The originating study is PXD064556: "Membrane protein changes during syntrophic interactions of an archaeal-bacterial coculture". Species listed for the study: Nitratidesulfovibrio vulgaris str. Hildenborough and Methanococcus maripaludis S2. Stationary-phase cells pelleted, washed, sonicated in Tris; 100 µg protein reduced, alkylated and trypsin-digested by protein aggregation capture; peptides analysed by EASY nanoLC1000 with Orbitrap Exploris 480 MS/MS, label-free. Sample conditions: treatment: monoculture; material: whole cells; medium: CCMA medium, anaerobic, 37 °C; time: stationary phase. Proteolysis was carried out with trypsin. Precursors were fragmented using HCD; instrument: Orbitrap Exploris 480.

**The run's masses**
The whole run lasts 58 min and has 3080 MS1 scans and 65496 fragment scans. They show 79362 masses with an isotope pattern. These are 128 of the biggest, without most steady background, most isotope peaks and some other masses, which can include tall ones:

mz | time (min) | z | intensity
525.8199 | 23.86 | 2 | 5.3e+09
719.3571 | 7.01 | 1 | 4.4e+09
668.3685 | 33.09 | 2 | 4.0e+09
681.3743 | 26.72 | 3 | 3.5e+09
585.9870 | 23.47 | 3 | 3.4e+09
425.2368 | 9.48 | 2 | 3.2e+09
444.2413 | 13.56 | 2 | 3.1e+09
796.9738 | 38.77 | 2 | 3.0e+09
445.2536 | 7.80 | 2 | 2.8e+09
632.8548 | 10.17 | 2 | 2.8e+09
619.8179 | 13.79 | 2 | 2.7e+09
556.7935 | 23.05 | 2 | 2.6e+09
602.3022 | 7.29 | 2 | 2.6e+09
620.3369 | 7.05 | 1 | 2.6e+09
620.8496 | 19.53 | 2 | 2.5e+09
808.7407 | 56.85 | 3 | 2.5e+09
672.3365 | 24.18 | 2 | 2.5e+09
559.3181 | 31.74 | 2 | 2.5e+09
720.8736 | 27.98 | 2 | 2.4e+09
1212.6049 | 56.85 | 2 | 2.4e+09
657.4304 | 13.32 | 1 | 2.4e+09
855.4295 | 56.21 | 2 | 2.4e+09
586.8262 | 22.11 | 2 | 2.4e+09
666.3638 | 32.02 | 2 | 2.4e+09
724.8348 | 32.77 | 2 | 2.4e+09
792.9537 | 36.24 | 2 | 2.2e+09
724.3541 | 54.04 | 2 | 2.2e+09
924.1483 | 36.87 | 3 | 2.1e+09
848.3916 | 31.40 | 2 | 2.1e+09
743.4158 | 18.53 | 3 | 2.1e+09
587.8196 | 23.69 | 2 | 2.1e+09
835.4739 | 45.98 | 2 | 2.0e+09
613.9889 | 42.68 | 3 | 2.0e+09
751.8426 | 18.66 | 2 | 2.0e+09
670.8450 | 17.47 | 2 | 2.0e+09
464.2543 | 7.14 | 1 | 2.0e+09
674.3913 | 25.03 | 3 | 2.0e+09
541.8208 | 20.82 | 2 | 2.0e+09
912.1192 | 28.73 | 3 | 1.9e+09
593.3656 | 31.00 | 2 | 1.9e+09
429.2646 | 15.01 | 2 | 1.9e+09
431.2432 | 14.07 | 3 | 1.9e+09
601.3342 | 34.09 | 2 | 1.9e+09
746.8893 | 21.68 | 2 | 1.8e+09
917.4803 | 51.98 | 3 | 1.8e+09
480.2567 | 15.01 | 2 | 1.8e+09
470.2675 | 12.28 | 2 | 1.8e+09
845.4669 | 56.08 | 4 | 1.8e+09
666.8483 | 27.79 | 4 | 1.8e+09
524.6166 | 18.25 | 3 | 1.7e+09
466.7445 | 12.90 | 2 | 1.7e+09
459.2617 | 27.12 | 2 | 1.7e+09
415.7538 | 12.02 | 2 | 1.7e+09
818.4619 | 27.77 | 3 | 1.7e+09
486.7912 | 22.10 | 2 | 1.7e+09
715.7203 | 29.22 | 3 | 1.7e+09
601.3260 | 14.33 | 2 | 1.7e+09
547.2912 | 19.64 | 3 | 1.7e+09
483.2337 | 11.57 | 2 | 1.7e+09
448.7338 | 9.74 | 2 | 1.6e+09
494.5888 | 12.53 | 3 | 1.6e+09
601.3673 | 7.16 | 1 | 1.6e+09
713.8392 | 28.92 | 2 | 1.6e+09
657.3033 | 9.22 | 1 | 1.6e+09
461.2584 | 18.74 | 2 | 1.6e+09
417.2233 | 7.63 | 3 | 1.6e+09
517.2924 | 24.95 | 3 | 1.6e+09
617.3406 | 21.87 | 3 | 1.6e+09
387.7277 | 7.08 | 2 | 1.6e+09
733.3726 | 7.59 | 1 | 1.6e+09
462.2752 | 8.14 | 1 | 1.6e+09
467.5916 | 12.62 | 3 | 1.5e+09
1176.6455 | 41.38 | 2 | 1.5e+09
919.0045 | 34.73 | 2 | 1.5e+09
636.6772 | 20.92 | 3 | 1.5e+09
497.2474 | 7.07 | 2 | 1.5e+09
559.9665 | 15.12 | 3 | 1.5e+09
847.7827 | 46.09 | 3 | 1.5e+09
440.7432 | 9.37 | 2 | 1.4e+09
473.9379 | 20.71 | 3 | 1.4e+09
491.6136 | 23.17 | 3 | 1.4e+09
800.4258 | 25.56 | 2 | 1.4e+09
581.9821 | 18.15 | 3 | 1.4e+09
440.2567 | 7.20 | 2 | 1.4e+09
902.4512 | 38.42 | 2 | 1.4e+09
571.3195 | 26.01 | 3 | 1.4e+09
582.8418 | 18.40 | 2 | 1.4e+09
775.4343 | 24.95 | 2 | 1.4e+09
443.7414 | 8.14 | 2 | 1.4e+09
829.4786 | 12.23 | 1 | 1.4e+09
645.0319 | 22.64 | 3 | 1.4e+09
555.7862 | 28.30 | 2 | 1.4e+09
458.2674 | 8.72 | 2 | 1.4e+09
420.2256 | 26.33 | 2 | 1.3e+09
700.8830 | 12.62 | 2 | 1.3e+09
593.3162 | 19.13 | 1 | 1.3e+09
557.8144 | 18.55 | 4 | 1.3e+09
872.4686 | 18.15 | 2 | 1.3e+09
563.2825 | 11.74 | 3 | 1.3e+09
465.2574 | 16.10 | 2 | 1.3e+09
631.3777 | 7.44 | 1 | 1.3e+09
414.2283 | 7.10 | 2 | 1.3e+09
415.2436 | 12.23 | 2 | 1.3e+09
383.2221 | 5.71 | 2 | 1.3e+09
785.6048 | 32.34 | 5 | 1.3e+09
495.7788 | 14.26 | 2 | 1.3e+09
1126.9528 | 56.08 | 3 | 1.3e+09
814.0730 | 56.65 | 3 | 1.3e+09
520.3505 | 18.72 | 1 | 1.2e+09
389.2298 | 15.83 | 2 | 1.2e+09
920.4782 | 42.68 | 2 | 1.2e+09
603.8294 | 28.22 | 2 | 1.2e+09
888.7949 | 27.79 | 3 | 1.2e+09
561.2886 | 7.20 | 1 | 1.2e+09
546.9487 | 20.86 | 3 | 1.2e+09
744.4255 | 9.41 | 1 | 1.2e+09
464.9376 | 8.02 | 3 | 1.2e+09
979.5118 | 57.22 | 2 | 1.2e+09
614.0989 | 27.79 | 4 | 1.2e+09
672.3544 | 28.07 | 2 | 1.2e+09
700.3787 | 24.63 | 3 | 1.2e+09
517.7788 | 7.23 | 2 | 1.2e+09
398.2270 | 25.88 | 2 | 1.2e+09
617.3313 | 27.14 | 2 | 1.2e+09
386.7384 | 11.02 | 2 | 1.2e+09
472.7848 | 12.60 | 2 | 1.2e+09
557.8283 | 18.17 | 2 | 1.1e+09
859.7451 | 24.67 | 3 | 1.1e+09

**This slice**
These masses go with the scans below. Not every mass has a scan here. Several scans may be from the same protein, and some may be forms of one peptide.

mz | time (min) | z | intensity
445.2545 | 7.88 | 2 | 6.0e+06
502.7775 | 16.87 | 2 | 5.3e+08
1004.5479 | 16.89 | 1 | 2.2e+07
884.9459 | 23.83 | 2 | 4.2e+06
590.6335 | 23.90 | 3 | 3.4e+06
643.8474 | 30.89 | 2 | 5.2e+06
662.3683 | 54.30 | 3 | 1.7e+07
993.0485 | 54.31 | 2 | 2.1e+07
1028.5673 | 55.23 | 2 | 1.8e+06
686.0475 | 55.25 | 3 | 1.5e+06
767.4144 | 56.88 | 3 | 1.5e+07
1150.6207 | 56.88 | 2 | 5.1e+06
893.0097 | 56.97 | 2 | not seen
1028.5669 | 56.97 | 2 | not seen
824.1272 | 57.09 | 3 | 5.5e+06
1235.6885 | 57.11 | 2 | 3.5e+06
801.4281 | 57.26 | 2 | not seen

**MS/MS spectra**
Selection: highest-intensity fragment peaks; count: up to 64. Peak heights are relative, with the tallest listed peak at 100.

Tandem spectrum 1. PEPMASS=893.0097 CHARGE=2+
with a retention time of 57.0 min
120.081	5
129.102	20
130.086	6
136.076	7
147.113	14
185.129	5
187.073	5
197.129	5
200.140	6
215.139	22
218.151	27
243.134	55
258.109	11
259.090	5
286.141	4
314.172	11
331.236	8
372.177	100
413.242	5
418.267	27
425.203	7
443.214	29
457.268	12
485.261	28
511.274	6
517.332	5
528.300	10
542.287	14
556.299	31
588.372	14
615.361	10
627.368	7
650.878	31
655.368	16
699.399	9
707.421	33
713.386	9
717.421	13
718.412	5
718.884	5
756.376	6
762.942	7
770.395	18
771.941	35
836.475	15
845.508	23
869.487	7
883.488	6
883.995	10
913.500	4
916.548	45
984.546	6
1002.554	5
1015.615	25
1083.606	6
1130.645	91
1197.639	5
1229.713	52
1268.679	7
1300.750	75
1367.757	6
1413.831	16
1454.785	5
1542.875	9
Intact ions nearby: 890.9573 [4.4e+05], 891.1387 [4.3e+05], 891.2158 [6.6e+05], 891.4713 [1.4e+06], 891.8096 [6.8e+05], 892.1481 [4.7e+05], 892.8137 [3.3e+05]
ID: LEEIAVDVAKEAVSLAK, probability 99%
Peak assignments:
mz,ion
372.177,b3
1130.645,y11
1300.750,y13
243.134,b2
1229.713,y12
916.548,y9
771.941,y15++
707.421,y14++
650.878,y13++
556.299,b5
443.214,EEIA internal
485.261,b4
418.267,y4
218.151,y2
1015.615,y10
845.508,y8
215.139,a2
129.102,y1-H2O
770.395,b7
655.368,b6
1413.831,y14
588.372,y6
147.113,y1
717.421,y7
457.268,a4
314.172,EIA internal
883.995,prec-H2O++
615.361,y12++
528.300,a5
1542.875,y15
699.399,y7-H2O
331.236,y3
1268.679,b12
627.368,a6
762.942,y15-H2O++
130.086,y1-NH3
200.140,y2-H2O
413.242,EIAV internal
1454.785,b14
185.129,IA internal
1197.639,b11
718.884,b14-H2O++
517.332,y5
286.141,AVD internal

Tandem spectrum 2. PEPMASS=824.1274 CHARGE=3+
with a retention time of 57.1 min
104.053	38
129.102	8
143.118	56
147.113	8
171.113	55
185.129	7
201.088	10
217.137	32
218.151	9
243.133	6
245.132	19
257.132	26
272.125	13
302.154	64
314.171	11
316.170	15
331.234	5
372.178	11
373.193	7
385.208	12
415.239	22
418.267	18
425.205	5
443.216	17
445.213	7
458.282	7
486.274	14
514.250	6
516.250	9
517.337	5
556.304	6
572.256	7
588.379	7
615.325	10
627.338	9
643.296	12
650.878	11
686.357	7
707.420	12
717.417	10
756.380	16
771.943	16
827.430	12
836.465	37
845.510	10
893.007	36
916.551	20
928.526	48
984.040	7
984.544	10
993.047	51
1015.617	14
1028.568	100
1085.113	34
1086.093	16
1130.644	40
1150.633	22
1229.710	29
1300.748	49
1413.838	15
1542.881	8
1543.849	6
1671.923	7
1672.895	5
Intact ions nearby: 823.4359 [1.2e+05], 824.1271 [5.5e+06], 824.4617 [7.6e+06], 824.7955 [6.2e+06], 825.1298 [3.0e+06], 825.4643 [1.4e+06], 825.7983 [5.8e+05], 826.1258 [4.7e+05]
Relative to scan 1, the neutral mass is about 685.36 Da heavier. Shared peaks include that scan's y11, y12, y13, y13++, y14, y14++, y15 and y15++.
ID: AVMLAEALEEIAVDVAKEAVSLAK, probability 99%
Peak assignments:
mz,ion
1028.568,y20++
302.154,b3
143.118,a2
171.113,b2
993.047,y19++
1300.748,y13
928.526,y18++
1130.644,y11
104.053,M immonium
836.465,y16++
893.007,y17++
1085.113,y21++
217.137,ML-CO internal
1229.710,y12
415.239,b4
1150.633,y22++
916.551,y9
245.132,ML internal
418.267,y4
443.216,EALE internal
771.943,y15++
316.170,MLA internal
1413.838,y14
1015.617,y10
486.274,b5
272.125,AEA internal
385.208,LAEA internal
707.420,y14++
372.178,LEE internal
650.878,y13++
314.171,LAE internal
717.417,y7
201.088,AE internal
984.544,y19-H2O++ isotope
845.510,y8
615.325,b6
218.151,y2
1542.881,y15
147.113,y1
129.102,y1-H2O
185.129,LA internal
686.357,b7
1671.923,y16
458.282,a5
984.040,y19-H2O++
445.213,MLAE internal
588.379,y6
243.133,LE internal
517.337,y5
331.234,y3

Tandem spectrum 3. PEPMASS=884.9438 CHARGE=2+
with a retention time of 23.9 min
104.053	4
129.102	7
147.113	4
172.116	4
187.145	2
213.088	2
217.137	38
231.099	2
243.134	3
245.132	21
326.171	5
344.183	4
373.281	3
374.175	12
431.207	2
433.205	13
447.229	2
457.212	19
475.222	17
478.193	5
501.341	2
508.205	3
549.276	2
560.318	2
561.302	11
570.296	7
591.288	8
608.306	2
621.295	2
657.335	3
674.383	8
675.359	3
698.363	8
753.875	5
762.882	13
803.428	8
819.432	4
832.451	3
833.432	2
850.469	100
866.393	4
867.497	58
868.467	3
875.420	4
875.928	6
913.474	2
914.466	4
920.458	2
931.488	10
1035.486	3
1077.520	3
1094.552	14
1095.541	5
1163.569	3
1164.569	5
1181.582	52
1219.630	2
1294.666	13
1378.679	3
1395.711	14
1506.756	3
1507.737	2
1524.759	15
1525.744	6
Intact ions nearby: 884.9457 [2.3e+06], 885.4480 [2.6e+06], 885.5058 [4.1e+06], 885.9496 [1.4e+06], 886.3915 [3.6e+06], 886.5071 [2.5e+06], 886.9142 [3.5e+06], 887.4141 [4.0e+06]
ID: MIETISYQELKGNDK, probability 99%
Peak assignments:
mz,ion
1181.582,y10
217.137,a2
245.132,b2
457.212,b4-H2O
475.222,b4
1524.759,y13
1094.552,y9
1395.711,y12
1294.666,y11
433.205,y4
762.882,y13++
374.175,b3
561.302,y5
931.488,y8
674.383,y6
698.363,y12++
803.428,y7
570.296,b5-H2O
129.102,y1-H2O
326.171,IET-H2O internal
753.875,y13-H2O++
819.432,y14++
344.183,IET internal
147.113,y1
914.466,y8-NH3
104.053,M immonium
657.335,b6-H2O
1506.756,y13-H2O
1077.520,y9-NH3
1163.569,y10-H2O
243.134,IE internal
1378.679,y12-NH3
508.205,SYQE internal
913.474,y8-H2O
213.088,ET-H2O internal
231.099,ET internal
1507.737,b13
447.229,a4

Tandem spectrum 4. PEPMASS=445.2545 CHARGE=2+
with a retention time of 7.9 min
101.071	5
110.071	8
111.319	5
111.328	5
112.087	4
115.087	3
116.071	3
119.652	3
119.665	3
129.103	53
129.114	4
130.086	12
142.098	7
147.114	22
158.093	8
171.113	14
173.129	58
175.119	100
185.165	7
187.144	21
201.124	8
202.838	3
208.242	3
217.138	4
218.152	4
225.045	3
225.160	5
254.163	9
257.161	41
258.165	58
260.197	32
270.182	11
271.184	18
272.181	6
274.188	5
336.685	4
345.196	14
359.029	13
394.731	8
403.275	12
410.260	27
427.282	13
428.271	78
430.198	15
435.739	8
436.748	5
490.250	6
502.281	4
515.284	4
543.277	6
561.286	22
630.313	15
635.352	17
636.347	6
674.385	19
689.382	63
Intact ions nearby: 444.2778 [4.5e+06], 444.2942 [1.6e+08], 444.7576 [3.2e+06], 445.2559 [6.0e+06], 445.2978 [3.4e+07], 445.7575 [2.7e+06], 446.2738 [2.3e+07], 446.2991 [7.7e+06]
ID: TVKADDLK, probability 99%
Peak assignments:
mz,ion
689.382,y6
173.129,a2
129.103,y1-H2O
260.197,y2
147.114,y1
561.286,y5
630.313,b6
430.198,KADD internal
345.196,y6++
130.086,y1-NH3
201.124,b2
394.731,y7++
543.277,y5-H2O
490.250,y4
436.748,prec-NH3++
336.685,y6-NH3++
515.284,b5

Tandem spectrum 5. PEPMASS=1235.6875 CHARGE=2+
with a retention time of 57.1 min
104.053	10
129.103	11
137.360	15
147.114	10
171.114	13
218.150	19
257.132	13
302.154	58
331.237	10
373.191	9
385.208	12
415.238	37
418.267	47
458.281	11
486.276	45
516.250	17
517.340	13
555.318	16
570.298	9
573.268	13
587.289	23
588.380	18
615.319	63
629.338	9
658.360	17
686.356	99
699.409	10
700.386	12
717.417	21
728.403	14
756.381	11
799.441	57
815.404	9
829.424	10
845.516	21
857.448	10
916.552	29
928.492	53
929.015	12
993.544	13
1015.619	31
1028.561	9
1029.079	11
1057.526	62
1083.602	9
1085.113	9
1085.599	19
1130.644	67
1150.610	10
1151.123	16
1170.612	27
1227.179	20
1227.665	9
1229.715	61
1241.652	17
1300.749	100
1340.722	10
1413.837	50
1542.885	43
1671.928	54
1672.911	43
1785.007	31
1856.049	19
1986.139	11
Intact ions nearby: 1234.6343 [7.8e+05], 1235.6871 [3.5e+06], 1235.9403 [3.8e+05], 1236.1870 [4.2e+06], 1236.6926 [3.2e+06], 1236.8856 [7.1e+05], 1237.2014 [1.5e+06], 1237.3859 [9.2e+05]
The same neutral mass as scan 2, in a different charge state and at about the same time. Shared peaks include scan 2's y11, y12, y13, y14, y15, y16, y20++ and y21++.
ID: AVMLAEALEEIAVDVAKEAVSLAK, probability 99%
Peak assignments:
mz,ion
1300.749,y13
686.356,b7
1130.644,y11
615.319,b6
1057.526,b10
1229.715,y12
302.154,b3
799.441,b8
1671.928,y16
928.492,b9
1413.837,y14
418.267,y4
486.276,b5
1542.885,y15
415.238,b4
1785.007,y17
1015.619,y10
916.552,y9
1170.612,b11
845.516,y8
717.417,y7
1227.179,prec-NH3++
1856.049,y18
218.150,y2
588.380,y6
1241.652,b12
658.360,a7
171.114,b2
517.340,y5
700.386,y7-NH3
385.208,LAEA internal
129.103,y1-H2O
458.281,a5
331.237,y3
699.409,y7-H2O
1340.722,b13
104.053,M immonium
147.114,y1
1028.561,y20++
1085.113,y21++

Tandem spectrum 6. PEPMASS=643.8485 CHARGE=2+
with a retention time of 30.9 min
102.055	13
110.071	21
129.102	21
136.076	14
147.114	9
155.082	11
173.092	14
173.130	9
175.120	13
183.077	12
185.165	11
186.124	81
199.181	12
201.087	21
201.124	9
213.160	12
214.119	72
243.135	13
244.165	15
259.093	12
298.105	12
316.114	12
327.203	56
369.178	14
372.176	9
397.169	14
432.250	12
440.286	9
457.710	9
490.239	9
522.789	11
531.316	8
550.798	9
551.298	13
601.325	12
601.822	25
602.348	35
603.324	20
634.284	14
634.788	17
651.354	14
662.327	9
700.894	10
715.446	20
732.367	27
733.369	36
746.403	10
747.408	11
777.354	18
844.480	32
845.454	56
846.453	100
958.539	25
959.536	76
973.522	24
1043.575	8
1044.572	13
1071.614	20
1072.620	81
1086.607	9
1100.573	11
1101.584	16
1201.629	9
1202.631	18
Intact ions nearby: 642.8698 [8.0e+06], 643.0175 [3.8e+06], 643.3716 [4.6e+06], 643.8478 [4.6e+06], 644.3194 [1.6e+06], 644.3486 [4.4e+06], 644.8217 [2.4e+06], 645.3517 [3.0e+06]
ID: EALEEIAVDVAK, probability 99%
Peak assignments:
mz,ion
602.348,y6
844.480,y8
973.522,y9
129.102,y1-H2O
201.087,b2
173.092,a2
102.055,a1
183.077,b2-H2O
432.250,y4
147.114,y1
201.124,y2-NH3
1086.607,y10
531.316,y5

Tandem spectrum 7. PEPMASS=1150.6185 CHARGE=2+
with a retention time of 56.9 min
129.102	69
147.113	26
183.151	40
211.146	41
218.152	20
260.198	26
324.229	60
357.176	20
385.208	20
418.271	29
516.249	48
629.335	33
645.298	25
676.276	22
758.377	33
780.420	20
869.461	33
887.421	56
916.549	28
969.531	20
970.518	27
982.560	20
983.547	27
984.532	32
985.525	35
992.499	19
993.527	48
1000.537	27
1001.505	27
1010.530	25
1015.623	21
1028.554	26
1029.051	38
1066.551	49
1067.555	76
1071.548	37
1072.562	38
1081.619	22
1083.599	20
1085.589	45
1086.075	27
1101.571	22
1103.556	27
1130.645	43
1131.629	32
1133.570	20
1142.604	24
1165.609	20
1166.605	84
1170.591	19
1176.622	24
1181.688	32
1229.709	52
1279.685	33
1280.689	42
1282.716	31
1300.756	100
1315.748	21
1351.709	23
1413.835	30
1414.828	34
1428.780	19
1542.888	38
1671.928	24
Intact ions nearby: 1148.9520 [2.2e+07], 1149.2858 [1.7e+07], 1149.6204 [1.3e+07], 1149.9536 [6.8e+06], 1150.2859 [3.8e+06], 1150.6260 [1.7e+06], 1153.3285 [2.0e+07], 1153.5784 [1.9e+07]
Relative to scan 2, this peptide measures about 170.14 Da lighter. Recurring here: that scan's y10, y11, y12, y13, y14, y15, y16 and y20++.
ID: MLAEALEEIAVDVAKEAVSLAK, probability 90%
Peak assignments:
mz,ion
1300.756,y13
129.102,y1-H2O
887.421,b8
1229.709,y12
516.249,b5
1130.645,y11
1029.051,y20++ isotope
1542.888,y15
1071.548,b10
985.525,b19++
1414.828,y14 isotope
629.335,b6
758.377,b7
984.532,y19-NH3++
1282.716,y13-H2O
1413.835,y14
418.271,y4
916.549,y9
147.113,y1
1028.554,y20++
1671.928,y16
1015.623,y10
385.208,LAEA internal
218.152,y2
1170.591,b11

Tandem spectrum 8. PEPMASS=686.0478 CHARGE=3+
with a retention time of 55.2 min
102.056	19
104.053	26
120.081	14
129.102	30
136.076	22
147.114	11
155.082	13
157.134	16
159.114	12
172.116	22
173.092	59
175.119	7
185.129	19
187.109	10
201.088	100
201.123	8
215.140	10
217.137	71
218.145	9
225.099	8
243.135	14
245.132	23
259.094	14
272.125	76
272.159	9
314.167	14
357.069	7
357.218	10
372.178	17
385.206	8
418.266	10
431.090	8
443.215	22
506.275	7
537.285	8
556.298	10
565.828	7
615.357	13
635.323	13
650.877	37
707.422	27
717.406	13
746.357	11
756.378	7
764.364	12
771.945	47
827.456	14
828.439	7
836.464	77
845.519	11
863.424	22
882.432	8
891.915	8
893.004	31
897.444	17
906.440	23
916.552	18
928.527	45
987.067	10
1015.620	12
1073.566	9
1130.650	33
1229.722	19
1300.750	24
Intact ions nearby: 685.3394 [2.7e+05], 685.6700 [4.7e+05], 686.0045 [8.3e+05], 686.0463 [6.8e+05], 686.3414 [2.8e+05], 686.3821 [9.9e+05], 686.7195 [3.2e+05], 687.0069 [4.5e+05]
Compared with scan 7, this peptide measures about 244.10 Da lighter. Shared peaks include that scan's y1, y4, y9, y10, y11, y12 and y13.
ID: AEALEEIAVDVAKEAVSLAK, probability 99%
Peak assignments:
mz,ion
201.088,b2
836.464,y16++
272.125,b3
173.092,a2
771.945,y15++
928.527,y18++
650.877,y13++
1130.650,y11
893.004,y17++
129.102,y1-H2O
707.422,y14++
1300.750,y13
443.215,EALE internal
102.056,E immonium
185.129,AL internal
1229.722,y12
916.552,y9
372.178,LEE internal
157.134,AL-CO internal
243.135,LE internal
827.456,y16-H2O++
259.094,EE internal
717.406,y7
615.357,y12++
1015.620,y10
159.114,VS-CO internal
147.114,y1
845.519,y8
215.140,LE-CO internal
187.109,VS internal
418.266,y4
272.159,SLA internal
385.206,b4
201.123,y2-NH3
756.378,b7
565.828,y11++

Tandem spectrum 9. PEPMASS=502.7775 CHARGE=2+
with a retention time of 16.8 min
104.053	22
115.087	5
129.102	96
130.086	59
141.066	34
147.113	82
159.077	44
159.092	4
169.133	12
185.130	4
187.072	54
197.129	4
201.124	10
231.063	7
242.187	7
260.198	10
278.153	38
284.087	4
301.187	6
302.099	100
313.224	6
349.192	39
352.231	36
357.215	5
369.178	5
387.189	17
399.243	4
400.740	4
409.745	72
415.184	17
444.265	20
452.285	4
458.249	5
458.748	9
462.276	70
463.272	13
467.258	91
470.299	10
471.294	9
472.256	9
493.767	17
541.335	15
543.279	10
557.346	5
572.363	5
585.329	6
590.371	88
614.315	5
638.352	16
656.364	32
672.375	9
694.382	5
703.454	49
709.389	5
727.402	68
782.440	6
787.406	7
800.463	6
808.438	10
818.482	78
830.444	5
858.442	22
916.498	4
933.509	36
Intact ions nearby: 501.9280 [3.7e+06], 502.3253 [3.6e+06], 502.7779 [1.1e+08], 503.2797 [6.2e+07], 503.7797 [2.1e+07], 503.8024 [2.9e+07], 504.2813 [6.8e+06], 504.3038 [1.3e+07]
ID: ADDLKLAMK, probability 99%
Peak assignments:
mz,ion
302.099,b3
129.102,y1-H2O
467.258,y8++
590.371,y5
147.113,y1
818.482,y7
409.745,y7++
462.276,y4
727.402,b7
130.086,y1-NH3
187.072,b2
703.454,y6
159.077,a2
349.192,y3
278.153,y2
933.509,y8
352.231,y6++
656.364,b6
104.053,M immonium
858.442,b8
444.265,y4-H2O
387.189,a4
415.184,b4
493.767,prec-H2O++
638.352,b6-H2O
470.299,DLKL internal
543.279,b5
458.748,y8-NH3++
242.187,LK internal
231.063,DD internal
313.224,KLA internal
357.215,DLK internal
830.444,a8
709.389,b7-H2O
458.249,y8-H2O++
185.130,LA internal
400.740,y7-H2O++
284.087,b3-H2O

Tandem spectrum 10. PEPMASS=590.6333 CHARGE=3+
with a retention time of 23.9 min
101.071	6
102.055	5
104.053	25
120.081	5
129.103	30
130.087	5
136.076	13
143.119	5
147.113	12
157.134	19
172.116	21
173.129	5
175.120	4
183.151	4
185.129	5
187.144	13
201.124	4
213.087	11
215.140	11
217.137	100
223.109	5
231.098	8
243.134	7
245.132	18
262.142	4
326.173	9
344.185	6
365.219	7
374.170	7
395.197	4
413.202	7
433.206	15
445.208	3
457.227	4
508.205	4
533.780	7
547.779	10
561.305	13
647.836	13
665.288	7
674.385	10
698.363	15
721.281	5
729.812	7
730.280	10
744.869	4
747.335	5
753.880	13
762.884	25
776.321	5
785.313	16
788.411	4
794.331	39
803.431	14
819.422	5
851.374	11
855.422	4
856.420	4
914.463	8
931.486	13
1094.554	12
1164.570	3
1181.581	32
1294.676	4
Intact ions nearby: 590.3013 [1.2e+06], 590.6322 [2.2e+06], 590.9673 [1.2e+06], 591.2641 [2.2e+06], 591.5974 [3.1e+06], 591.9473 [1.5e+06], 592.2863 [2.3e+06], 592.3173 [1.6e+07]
ID: MIETISYQELKGNDK selected as M+1, probability 99%
Peak assignments:
mz,ion
217.137,a2
1181.581,y10
129.103,y1-H2O
762.884,y13++
104.053,M immonium
245.132,b2
433.206,y4
698.363,y12++
803.431,y7
136.076,Y immonium
931.486,y8
187.144,TI-CO internal
561.305,y5
647.836,y11++
753.880,y13-H2O++
1094.554,y9
147.113,y1
213.087,ET-H2O internal
215.140,TI internal
674.385,y6
547.779,y9++
326.173,IET-H2O internal
914.463,y8-NH3
231.098,ET internal
243.134,IE internal
374.170,b3
344.185,IET internal
101.071,Q immonium
173.129,IS-CO internal
819.422,y14++
130.087,y1-NH3
102.055,E immonium
508.205,SYQE internal
262.142,y2
201.124,IS internal
1294.676,y11
1164.570,y10-NH3

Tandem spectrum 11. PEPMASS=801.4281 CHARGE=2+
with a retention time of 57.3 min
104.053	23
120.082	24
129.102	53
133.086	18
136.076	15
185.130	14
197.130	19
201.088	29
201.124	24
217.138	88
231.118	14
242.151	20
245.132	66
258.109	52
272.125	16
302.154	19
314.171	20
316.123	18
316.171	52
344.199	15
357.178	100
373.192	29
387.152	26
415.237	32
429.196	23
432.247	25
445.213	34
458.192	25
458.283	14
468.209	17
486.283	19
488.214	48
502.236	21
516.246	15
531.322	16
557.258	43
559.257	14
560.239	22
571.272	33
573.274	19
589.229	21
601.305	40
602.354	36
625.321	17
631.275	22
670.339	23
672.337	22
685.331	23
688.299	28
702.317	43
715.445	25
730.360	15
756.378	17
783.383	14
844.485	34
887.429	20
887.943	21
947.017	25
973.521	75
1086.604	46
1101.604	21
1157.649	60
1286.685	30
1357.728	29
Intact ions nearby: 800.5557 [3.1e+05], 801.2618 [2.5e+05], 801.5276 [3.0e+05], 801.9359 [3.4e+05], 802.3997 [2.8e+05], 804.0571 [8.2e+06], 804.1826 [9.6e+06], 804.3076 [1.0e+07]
Compared with scan 6, this peptide measures about 315.16 Da heavier. The peaks in common include scan 6's y4, y5, y6, y8, y9 and y10. Shifted by that mass: scan 6's b2 to 516.246 (b5 here).
ID: MLAEALEEIAVDVAK, probability 99%
Peak assignments:
mz,ion
217.138,a2
973.521,y9
245.132,b2
1157.649,y11
129.102,y1-H2O
316.171,b3
1086.604,y10
602.354,y6
445.213,b4
844.485,y8
1286.685,y12
1357.728,y13
715.445,y7
432.247,y4
201.124,y2-NH3
104.053,M immonium
887.429,b8
314.171,LAE internal
531.322,y5
272.125,AEA internal
516.246,b5

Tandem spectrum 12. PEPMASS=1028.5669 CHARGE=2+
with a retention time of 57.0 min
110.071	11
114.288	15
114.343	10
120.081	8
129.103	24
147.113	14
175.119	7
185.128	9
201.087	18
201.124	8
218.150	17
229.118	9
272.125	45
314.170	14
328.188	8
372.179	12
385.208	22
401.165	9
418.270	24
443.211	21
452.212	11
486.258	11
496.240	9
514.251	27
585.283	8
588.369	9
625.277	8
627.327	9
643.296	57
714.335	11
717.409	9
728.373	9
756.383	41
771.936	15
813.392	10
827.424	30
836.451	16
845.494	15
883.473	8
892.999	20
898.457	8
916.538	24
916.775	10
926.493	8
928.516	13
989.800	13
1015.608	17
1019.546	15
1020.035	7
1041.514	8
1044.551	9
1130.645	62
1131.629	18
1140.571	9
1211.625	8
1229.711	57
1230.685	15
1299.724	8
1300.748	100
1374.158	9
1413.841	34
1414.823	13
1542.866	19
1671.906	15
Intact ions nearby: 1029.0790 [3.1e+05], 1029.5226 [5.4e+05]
The same neutral mass as scan 8, at another charge, but 2 min later. Shared peaks include that scan's y10, y11, y12, y13, y15++, y16++, y17++ and y18++.
ID: AEALEEIAVDVAKEAVSLAK, probability 99%
Peak assignments:
mz,ion
1300.748,y13
1130.645,y11
643.296,b6
1229.711,y12
272.125,b3
756.383,b7
1413.841,y14
827.424,b8
514.251,b5
418.270,y4
916.538,y9
129.103,y1-H2O
385.208,b4
443.211,EALE internal
892.999,y17++
1542.866,y15
201.087,b2
218.150,y2
1015.608,y10
836.451,y16++
1019.546,prec-H2O++
1671.906,y16
845.494,y8
771.936,y15++
314.170,EAL internal
147.113,y1
928.516,y18++
372.179,LEE internal
486.258,a5
588.369,y6
185.128,AL internal
496.240,b5-H2O
1140.571,b11
717.409,y7
625.277,b6-H2O
926.493,b9
201.124,y2-NH3
1041.514,b10
1211.625,b12
1020.035,prec-NH3++

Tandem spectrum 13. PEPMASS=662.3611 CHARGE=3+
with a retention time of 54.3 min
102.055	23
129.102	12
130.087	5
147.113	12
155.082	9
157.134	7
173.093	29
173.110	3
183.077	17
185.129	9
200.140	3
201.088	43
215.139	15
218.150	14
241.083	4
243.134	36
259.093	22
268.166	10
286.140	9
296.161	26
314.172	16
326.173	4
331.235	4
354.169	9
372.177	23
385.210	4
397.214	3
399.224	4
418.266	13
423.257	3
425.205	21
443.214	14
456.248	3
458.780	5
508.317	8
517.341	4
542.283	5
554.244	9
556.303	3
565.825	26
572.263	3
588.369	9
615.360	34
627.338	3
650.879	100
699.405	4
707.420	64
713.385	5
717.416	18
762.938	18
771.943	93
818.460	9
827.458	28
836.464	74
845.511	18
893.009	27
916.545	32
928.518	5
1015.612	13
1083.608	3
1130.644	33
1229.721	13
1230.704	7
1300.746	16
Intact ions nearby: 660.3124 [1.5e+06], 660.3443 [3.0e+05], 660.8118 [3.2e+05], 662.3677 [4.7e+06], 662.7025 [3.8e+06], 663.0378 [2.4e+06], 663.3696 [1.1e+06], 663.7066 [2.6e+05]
Relative to scan 12, the neutral mass is about 71.06 Da lighter. Shared peaks include that scan's y10, y11, y12, y13, y15++, y16++, y17++ and y18++.
ID: EALEEIAVDVAKEAVSLAK, probability 90%
Peak assignments:
mz,ion
650.879,y13++
771.943,y15++
836.464,y16++
707.420,y14++
201.088,b2
243.134,LE internal
615.360,y12++
1130.644,y11
916.545,y9
173.093,a2
827.458,y16-H2O++
893.009,y17++
296.161,b3-H2O
565.825,y11++
102.055,a1
372.177,LEE internal
259.093,EE internal
425.205,b4-H2O
717.416,y7
762.938,y15-H2O++
845.511,y8
183.077,b2-H2O
314.172,b3
1300.746,y13
215.139,LE-CO internal
218.150,y2
443.214,b4
1015.612,y10
1229.721,y12
418.266,y4
147.113,y1
129.102,y1-H2O
354.169,LEE-H2O internal
185.129,AL internal
588.369,y6
286.140,AVD internal
554.244,b5-H2O
508.317,y10++
157.134,AL-CO internal
458.780,y9++
928.518,y18++
130.087,y1-NH3
385.210,AVDV internal
241.083,EE-H2O internal
399.224,IAVD internal
699.405,y7-H2O
517.341,y5
331.235,y3
200.140,y2-H2O
572.263,b5
423.257,y8++

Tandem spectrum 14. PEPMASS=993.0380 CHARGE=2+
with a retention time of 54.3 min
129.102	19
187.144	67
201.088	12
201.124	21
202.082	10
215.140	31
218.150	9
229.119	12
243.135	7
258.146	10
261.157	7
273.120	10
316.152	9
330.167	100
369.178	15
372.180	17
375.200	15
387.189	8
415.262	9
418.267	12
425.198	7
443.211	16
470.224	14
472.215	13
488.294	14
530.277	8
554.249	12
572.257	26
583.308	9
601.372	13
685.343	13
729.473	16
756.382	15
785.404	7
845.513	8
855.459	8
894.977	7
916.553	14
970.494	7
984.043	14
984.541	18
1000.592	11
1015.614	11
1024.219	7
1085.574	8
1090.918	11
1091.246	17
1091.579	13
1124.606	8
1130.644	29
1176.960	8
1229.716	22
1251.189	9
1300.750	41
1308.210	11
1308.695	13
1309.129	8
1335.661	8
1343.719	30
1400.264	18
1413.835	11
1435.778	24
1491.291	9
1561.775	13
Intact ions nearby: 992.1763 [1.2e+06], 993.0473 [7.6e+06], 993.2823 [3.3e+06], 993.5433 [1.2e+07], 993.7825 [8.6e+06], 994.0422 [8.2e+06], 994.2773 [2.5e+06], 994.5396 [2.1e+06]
The same neutral mass as scan 13, in a different charge state and at about the same time. Shared peaks include that scan's y2, y4, y8, y9, y10, y11, y12 and y13.
ID: EALEEIAVDVAKEAVSLAK, probability 90%
Peak assignments:
mz,ion
1300.750,y13
1130.644,y11
572.257,b5
1229.716,y12
201.124,y2-NH3
129.102,y1-H2O
984.541,prec-NH3++
372.180,LEE internal
443.211,b4
756.382,b7
984.043,prec-H2O++
916.553,y9
685.343,b6
418.267,y4
201.088,b2
554.249,b5-H2O
1413.835,y14
1015.614,y10
258.146,AVS internal
218.150,y2
845.513,y8
387.189,EAVS internal
855.459,b8
425.198,b4-H2O

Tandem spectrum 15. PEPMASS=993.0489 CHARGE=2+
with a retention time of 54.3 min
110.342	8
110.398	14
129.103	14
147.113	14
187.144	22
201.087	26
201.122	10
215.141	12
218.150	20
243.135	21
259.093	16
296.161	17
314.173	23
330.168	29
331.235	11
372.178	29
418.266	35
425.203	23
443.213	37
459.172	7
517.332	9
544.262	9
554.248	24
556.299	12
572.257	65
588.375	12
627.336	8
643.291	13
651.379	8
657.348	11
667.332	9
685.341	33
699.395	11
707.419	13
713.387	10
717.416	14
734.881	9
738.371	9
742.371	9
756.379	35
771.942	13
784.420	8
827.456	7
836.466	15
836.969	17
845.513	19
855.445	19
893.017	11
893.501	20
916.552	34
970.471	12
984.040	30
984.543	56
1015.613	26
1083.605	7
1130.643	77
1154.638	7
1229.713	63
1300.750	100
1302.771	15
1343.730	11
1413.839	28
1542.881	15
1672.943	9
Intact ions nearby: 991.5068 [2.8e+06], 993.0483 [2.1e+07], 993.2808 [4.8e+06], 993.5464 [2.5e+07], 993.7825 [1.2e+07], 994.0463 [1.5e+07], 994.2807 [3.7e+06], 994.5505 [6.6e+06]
The same neutral mass as scan 13, in a different charge state and at about the same time. Recurring here: scan 13's y10, y11, y12, y13, y14++, y15++, y16++ and y17++.
ID: EALEEIAVDVAKEAVSLAK, probability 99%
Peak assignments:
mz,ion
1300.750,y13
1130.643,y11
572.257,b5
1229.713,y12
984.543,prec-NH3++
443.213,b4
418.266,y4
756.379,b7
916.552,y9
685.341,b6
984.040,prec-H2O++
372.178,LEE internal
1413.839,y14
1015.613,y10
201.087,b2
554.248,b5-H2O
425.203,b4-H2O
314.173,b3
243.135,LE internal
218.150,y2
845.513,y8
855.445,b8
836.969,y16++ isotope
296.161,b3-H2O
259.093,EE internal
836.466,y16++
1542.881,y15
129.103,y1-H2O
717.416,y7
147.113,y1
771.942,y15++
707.419,y14++
588.375,y6
970.471,b9
215.141,LE-CO internal
893.017,y17++
699.395,y7-H2O
657.348,a6
331.235,y3
201.122,y2-NH3
544.262,a5
667.332,b6-H2O
738.371,b7-H2O
734.881,b14++
517.332,y5
784.420,b15++
827.456,y16-H2O++

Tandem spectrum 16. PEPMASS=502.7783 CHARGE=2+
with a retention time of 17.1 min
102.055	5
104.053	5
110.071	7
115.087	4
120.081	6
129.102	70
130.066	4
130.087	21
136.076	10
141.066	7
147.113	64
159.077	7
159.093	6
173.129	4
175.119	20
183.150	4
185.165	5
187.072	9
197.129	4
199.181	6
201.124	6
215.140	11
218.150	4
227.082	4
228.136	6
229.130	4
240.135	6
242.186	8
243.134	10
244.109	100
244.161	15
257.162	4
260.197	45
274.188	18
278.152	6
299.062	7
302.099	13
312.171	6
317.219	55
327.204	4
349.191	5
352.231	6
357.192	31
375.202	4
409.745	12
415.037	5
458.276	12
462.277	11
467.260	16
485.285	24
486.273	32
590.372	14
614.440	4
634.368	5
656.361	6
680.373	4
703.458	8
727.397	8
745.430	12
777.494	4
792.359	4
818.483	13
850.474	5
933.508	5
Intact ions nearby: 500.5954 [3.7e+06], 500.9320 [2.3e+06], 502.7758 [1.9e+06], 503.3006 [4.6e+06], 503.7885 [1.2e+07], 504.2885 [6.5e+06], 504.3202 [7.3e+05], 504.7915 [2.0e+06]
Same precursor as scan 9 and at about the same time. Recurring here: scan 9's y4, y5, y6, y6++, y7, y7++, y8 and y8++.
ID: ADDLKLAMK, probability 99%
Peak assignments:
mz,ion
129.102,y1-H2O
147.113,y1
130.087,y1-NH3
467.260,y8++
590.372,y5
302.099,b3
818.483,y7
409.745,y7++
462.277,y4
187.072,b2
727.397,b7
703.458,y6
159.077,a2
278.152,y2
656.361,b6
352.231,y6++
349.191,y3
104.053,M immonium
933.508,y8

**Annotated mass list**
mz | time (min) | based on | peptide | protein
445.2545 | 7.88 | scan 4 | TVKADDLK | HMmB
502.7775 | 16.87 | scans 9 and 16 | ADDLKLAMK | HMmB
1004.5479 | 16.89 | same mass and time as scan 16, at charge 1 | ADDLKLAMK | HMmB
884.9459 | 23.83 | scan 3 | MIETISYQELKGNDK | Uncharacterized protein (Q6LXN2)
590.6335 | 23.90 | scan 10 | MIETISYQELKGNDK selected as M+1 | Uncharacterized protein (Q6LXN2)
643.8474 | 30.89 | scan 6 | EALEEIAVDVAK | HMmB
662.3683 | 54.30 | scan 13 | EALEEIAVDVAKEAVSLAK | HMmB
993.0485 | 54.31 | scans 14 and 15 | EALEEIAVDVAKEAVSLAK | HMmB
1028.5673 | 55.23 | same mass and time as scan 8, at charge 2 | AEALEEIAVDVAKEAVSLAK | HMmB
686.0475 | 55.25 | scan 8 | AEALEEIAVDVAKEAVSLAK | HMmB
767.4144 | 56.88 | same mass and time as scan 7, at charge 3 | MLAEALEEIAVDVAKEAVSLAK | HMmB
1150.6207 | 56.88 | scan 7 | MLAEALEEIAVDVAKEAVSLAK | HMmB
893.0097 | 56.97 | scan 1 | LEEIAVDVAKEAVSLAK | HMmB
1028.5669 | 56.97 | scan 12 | AEALEEIAVDVAKEAVSLAK | HMmB
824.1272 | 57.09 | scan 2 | AVMLAEALEEIAVDVAKEAVSLAK | HMmB
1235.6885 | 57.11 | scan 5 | AVMLAEALEEIAVDVAKEAVSLAK | HMmB
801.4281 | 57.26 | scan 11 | MLAEALEEIAVDVAK | HMmB

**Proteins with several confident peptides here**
- Scans 1, 2, 4, 5, 6, 7, 8, 9, 11, 12, 13, 14, 15 and 16: 9 peptides of Archaeal histone B (HMmB, Q6LXK3). These scans cover residues 26-49 and 55-66 of its 66 residues.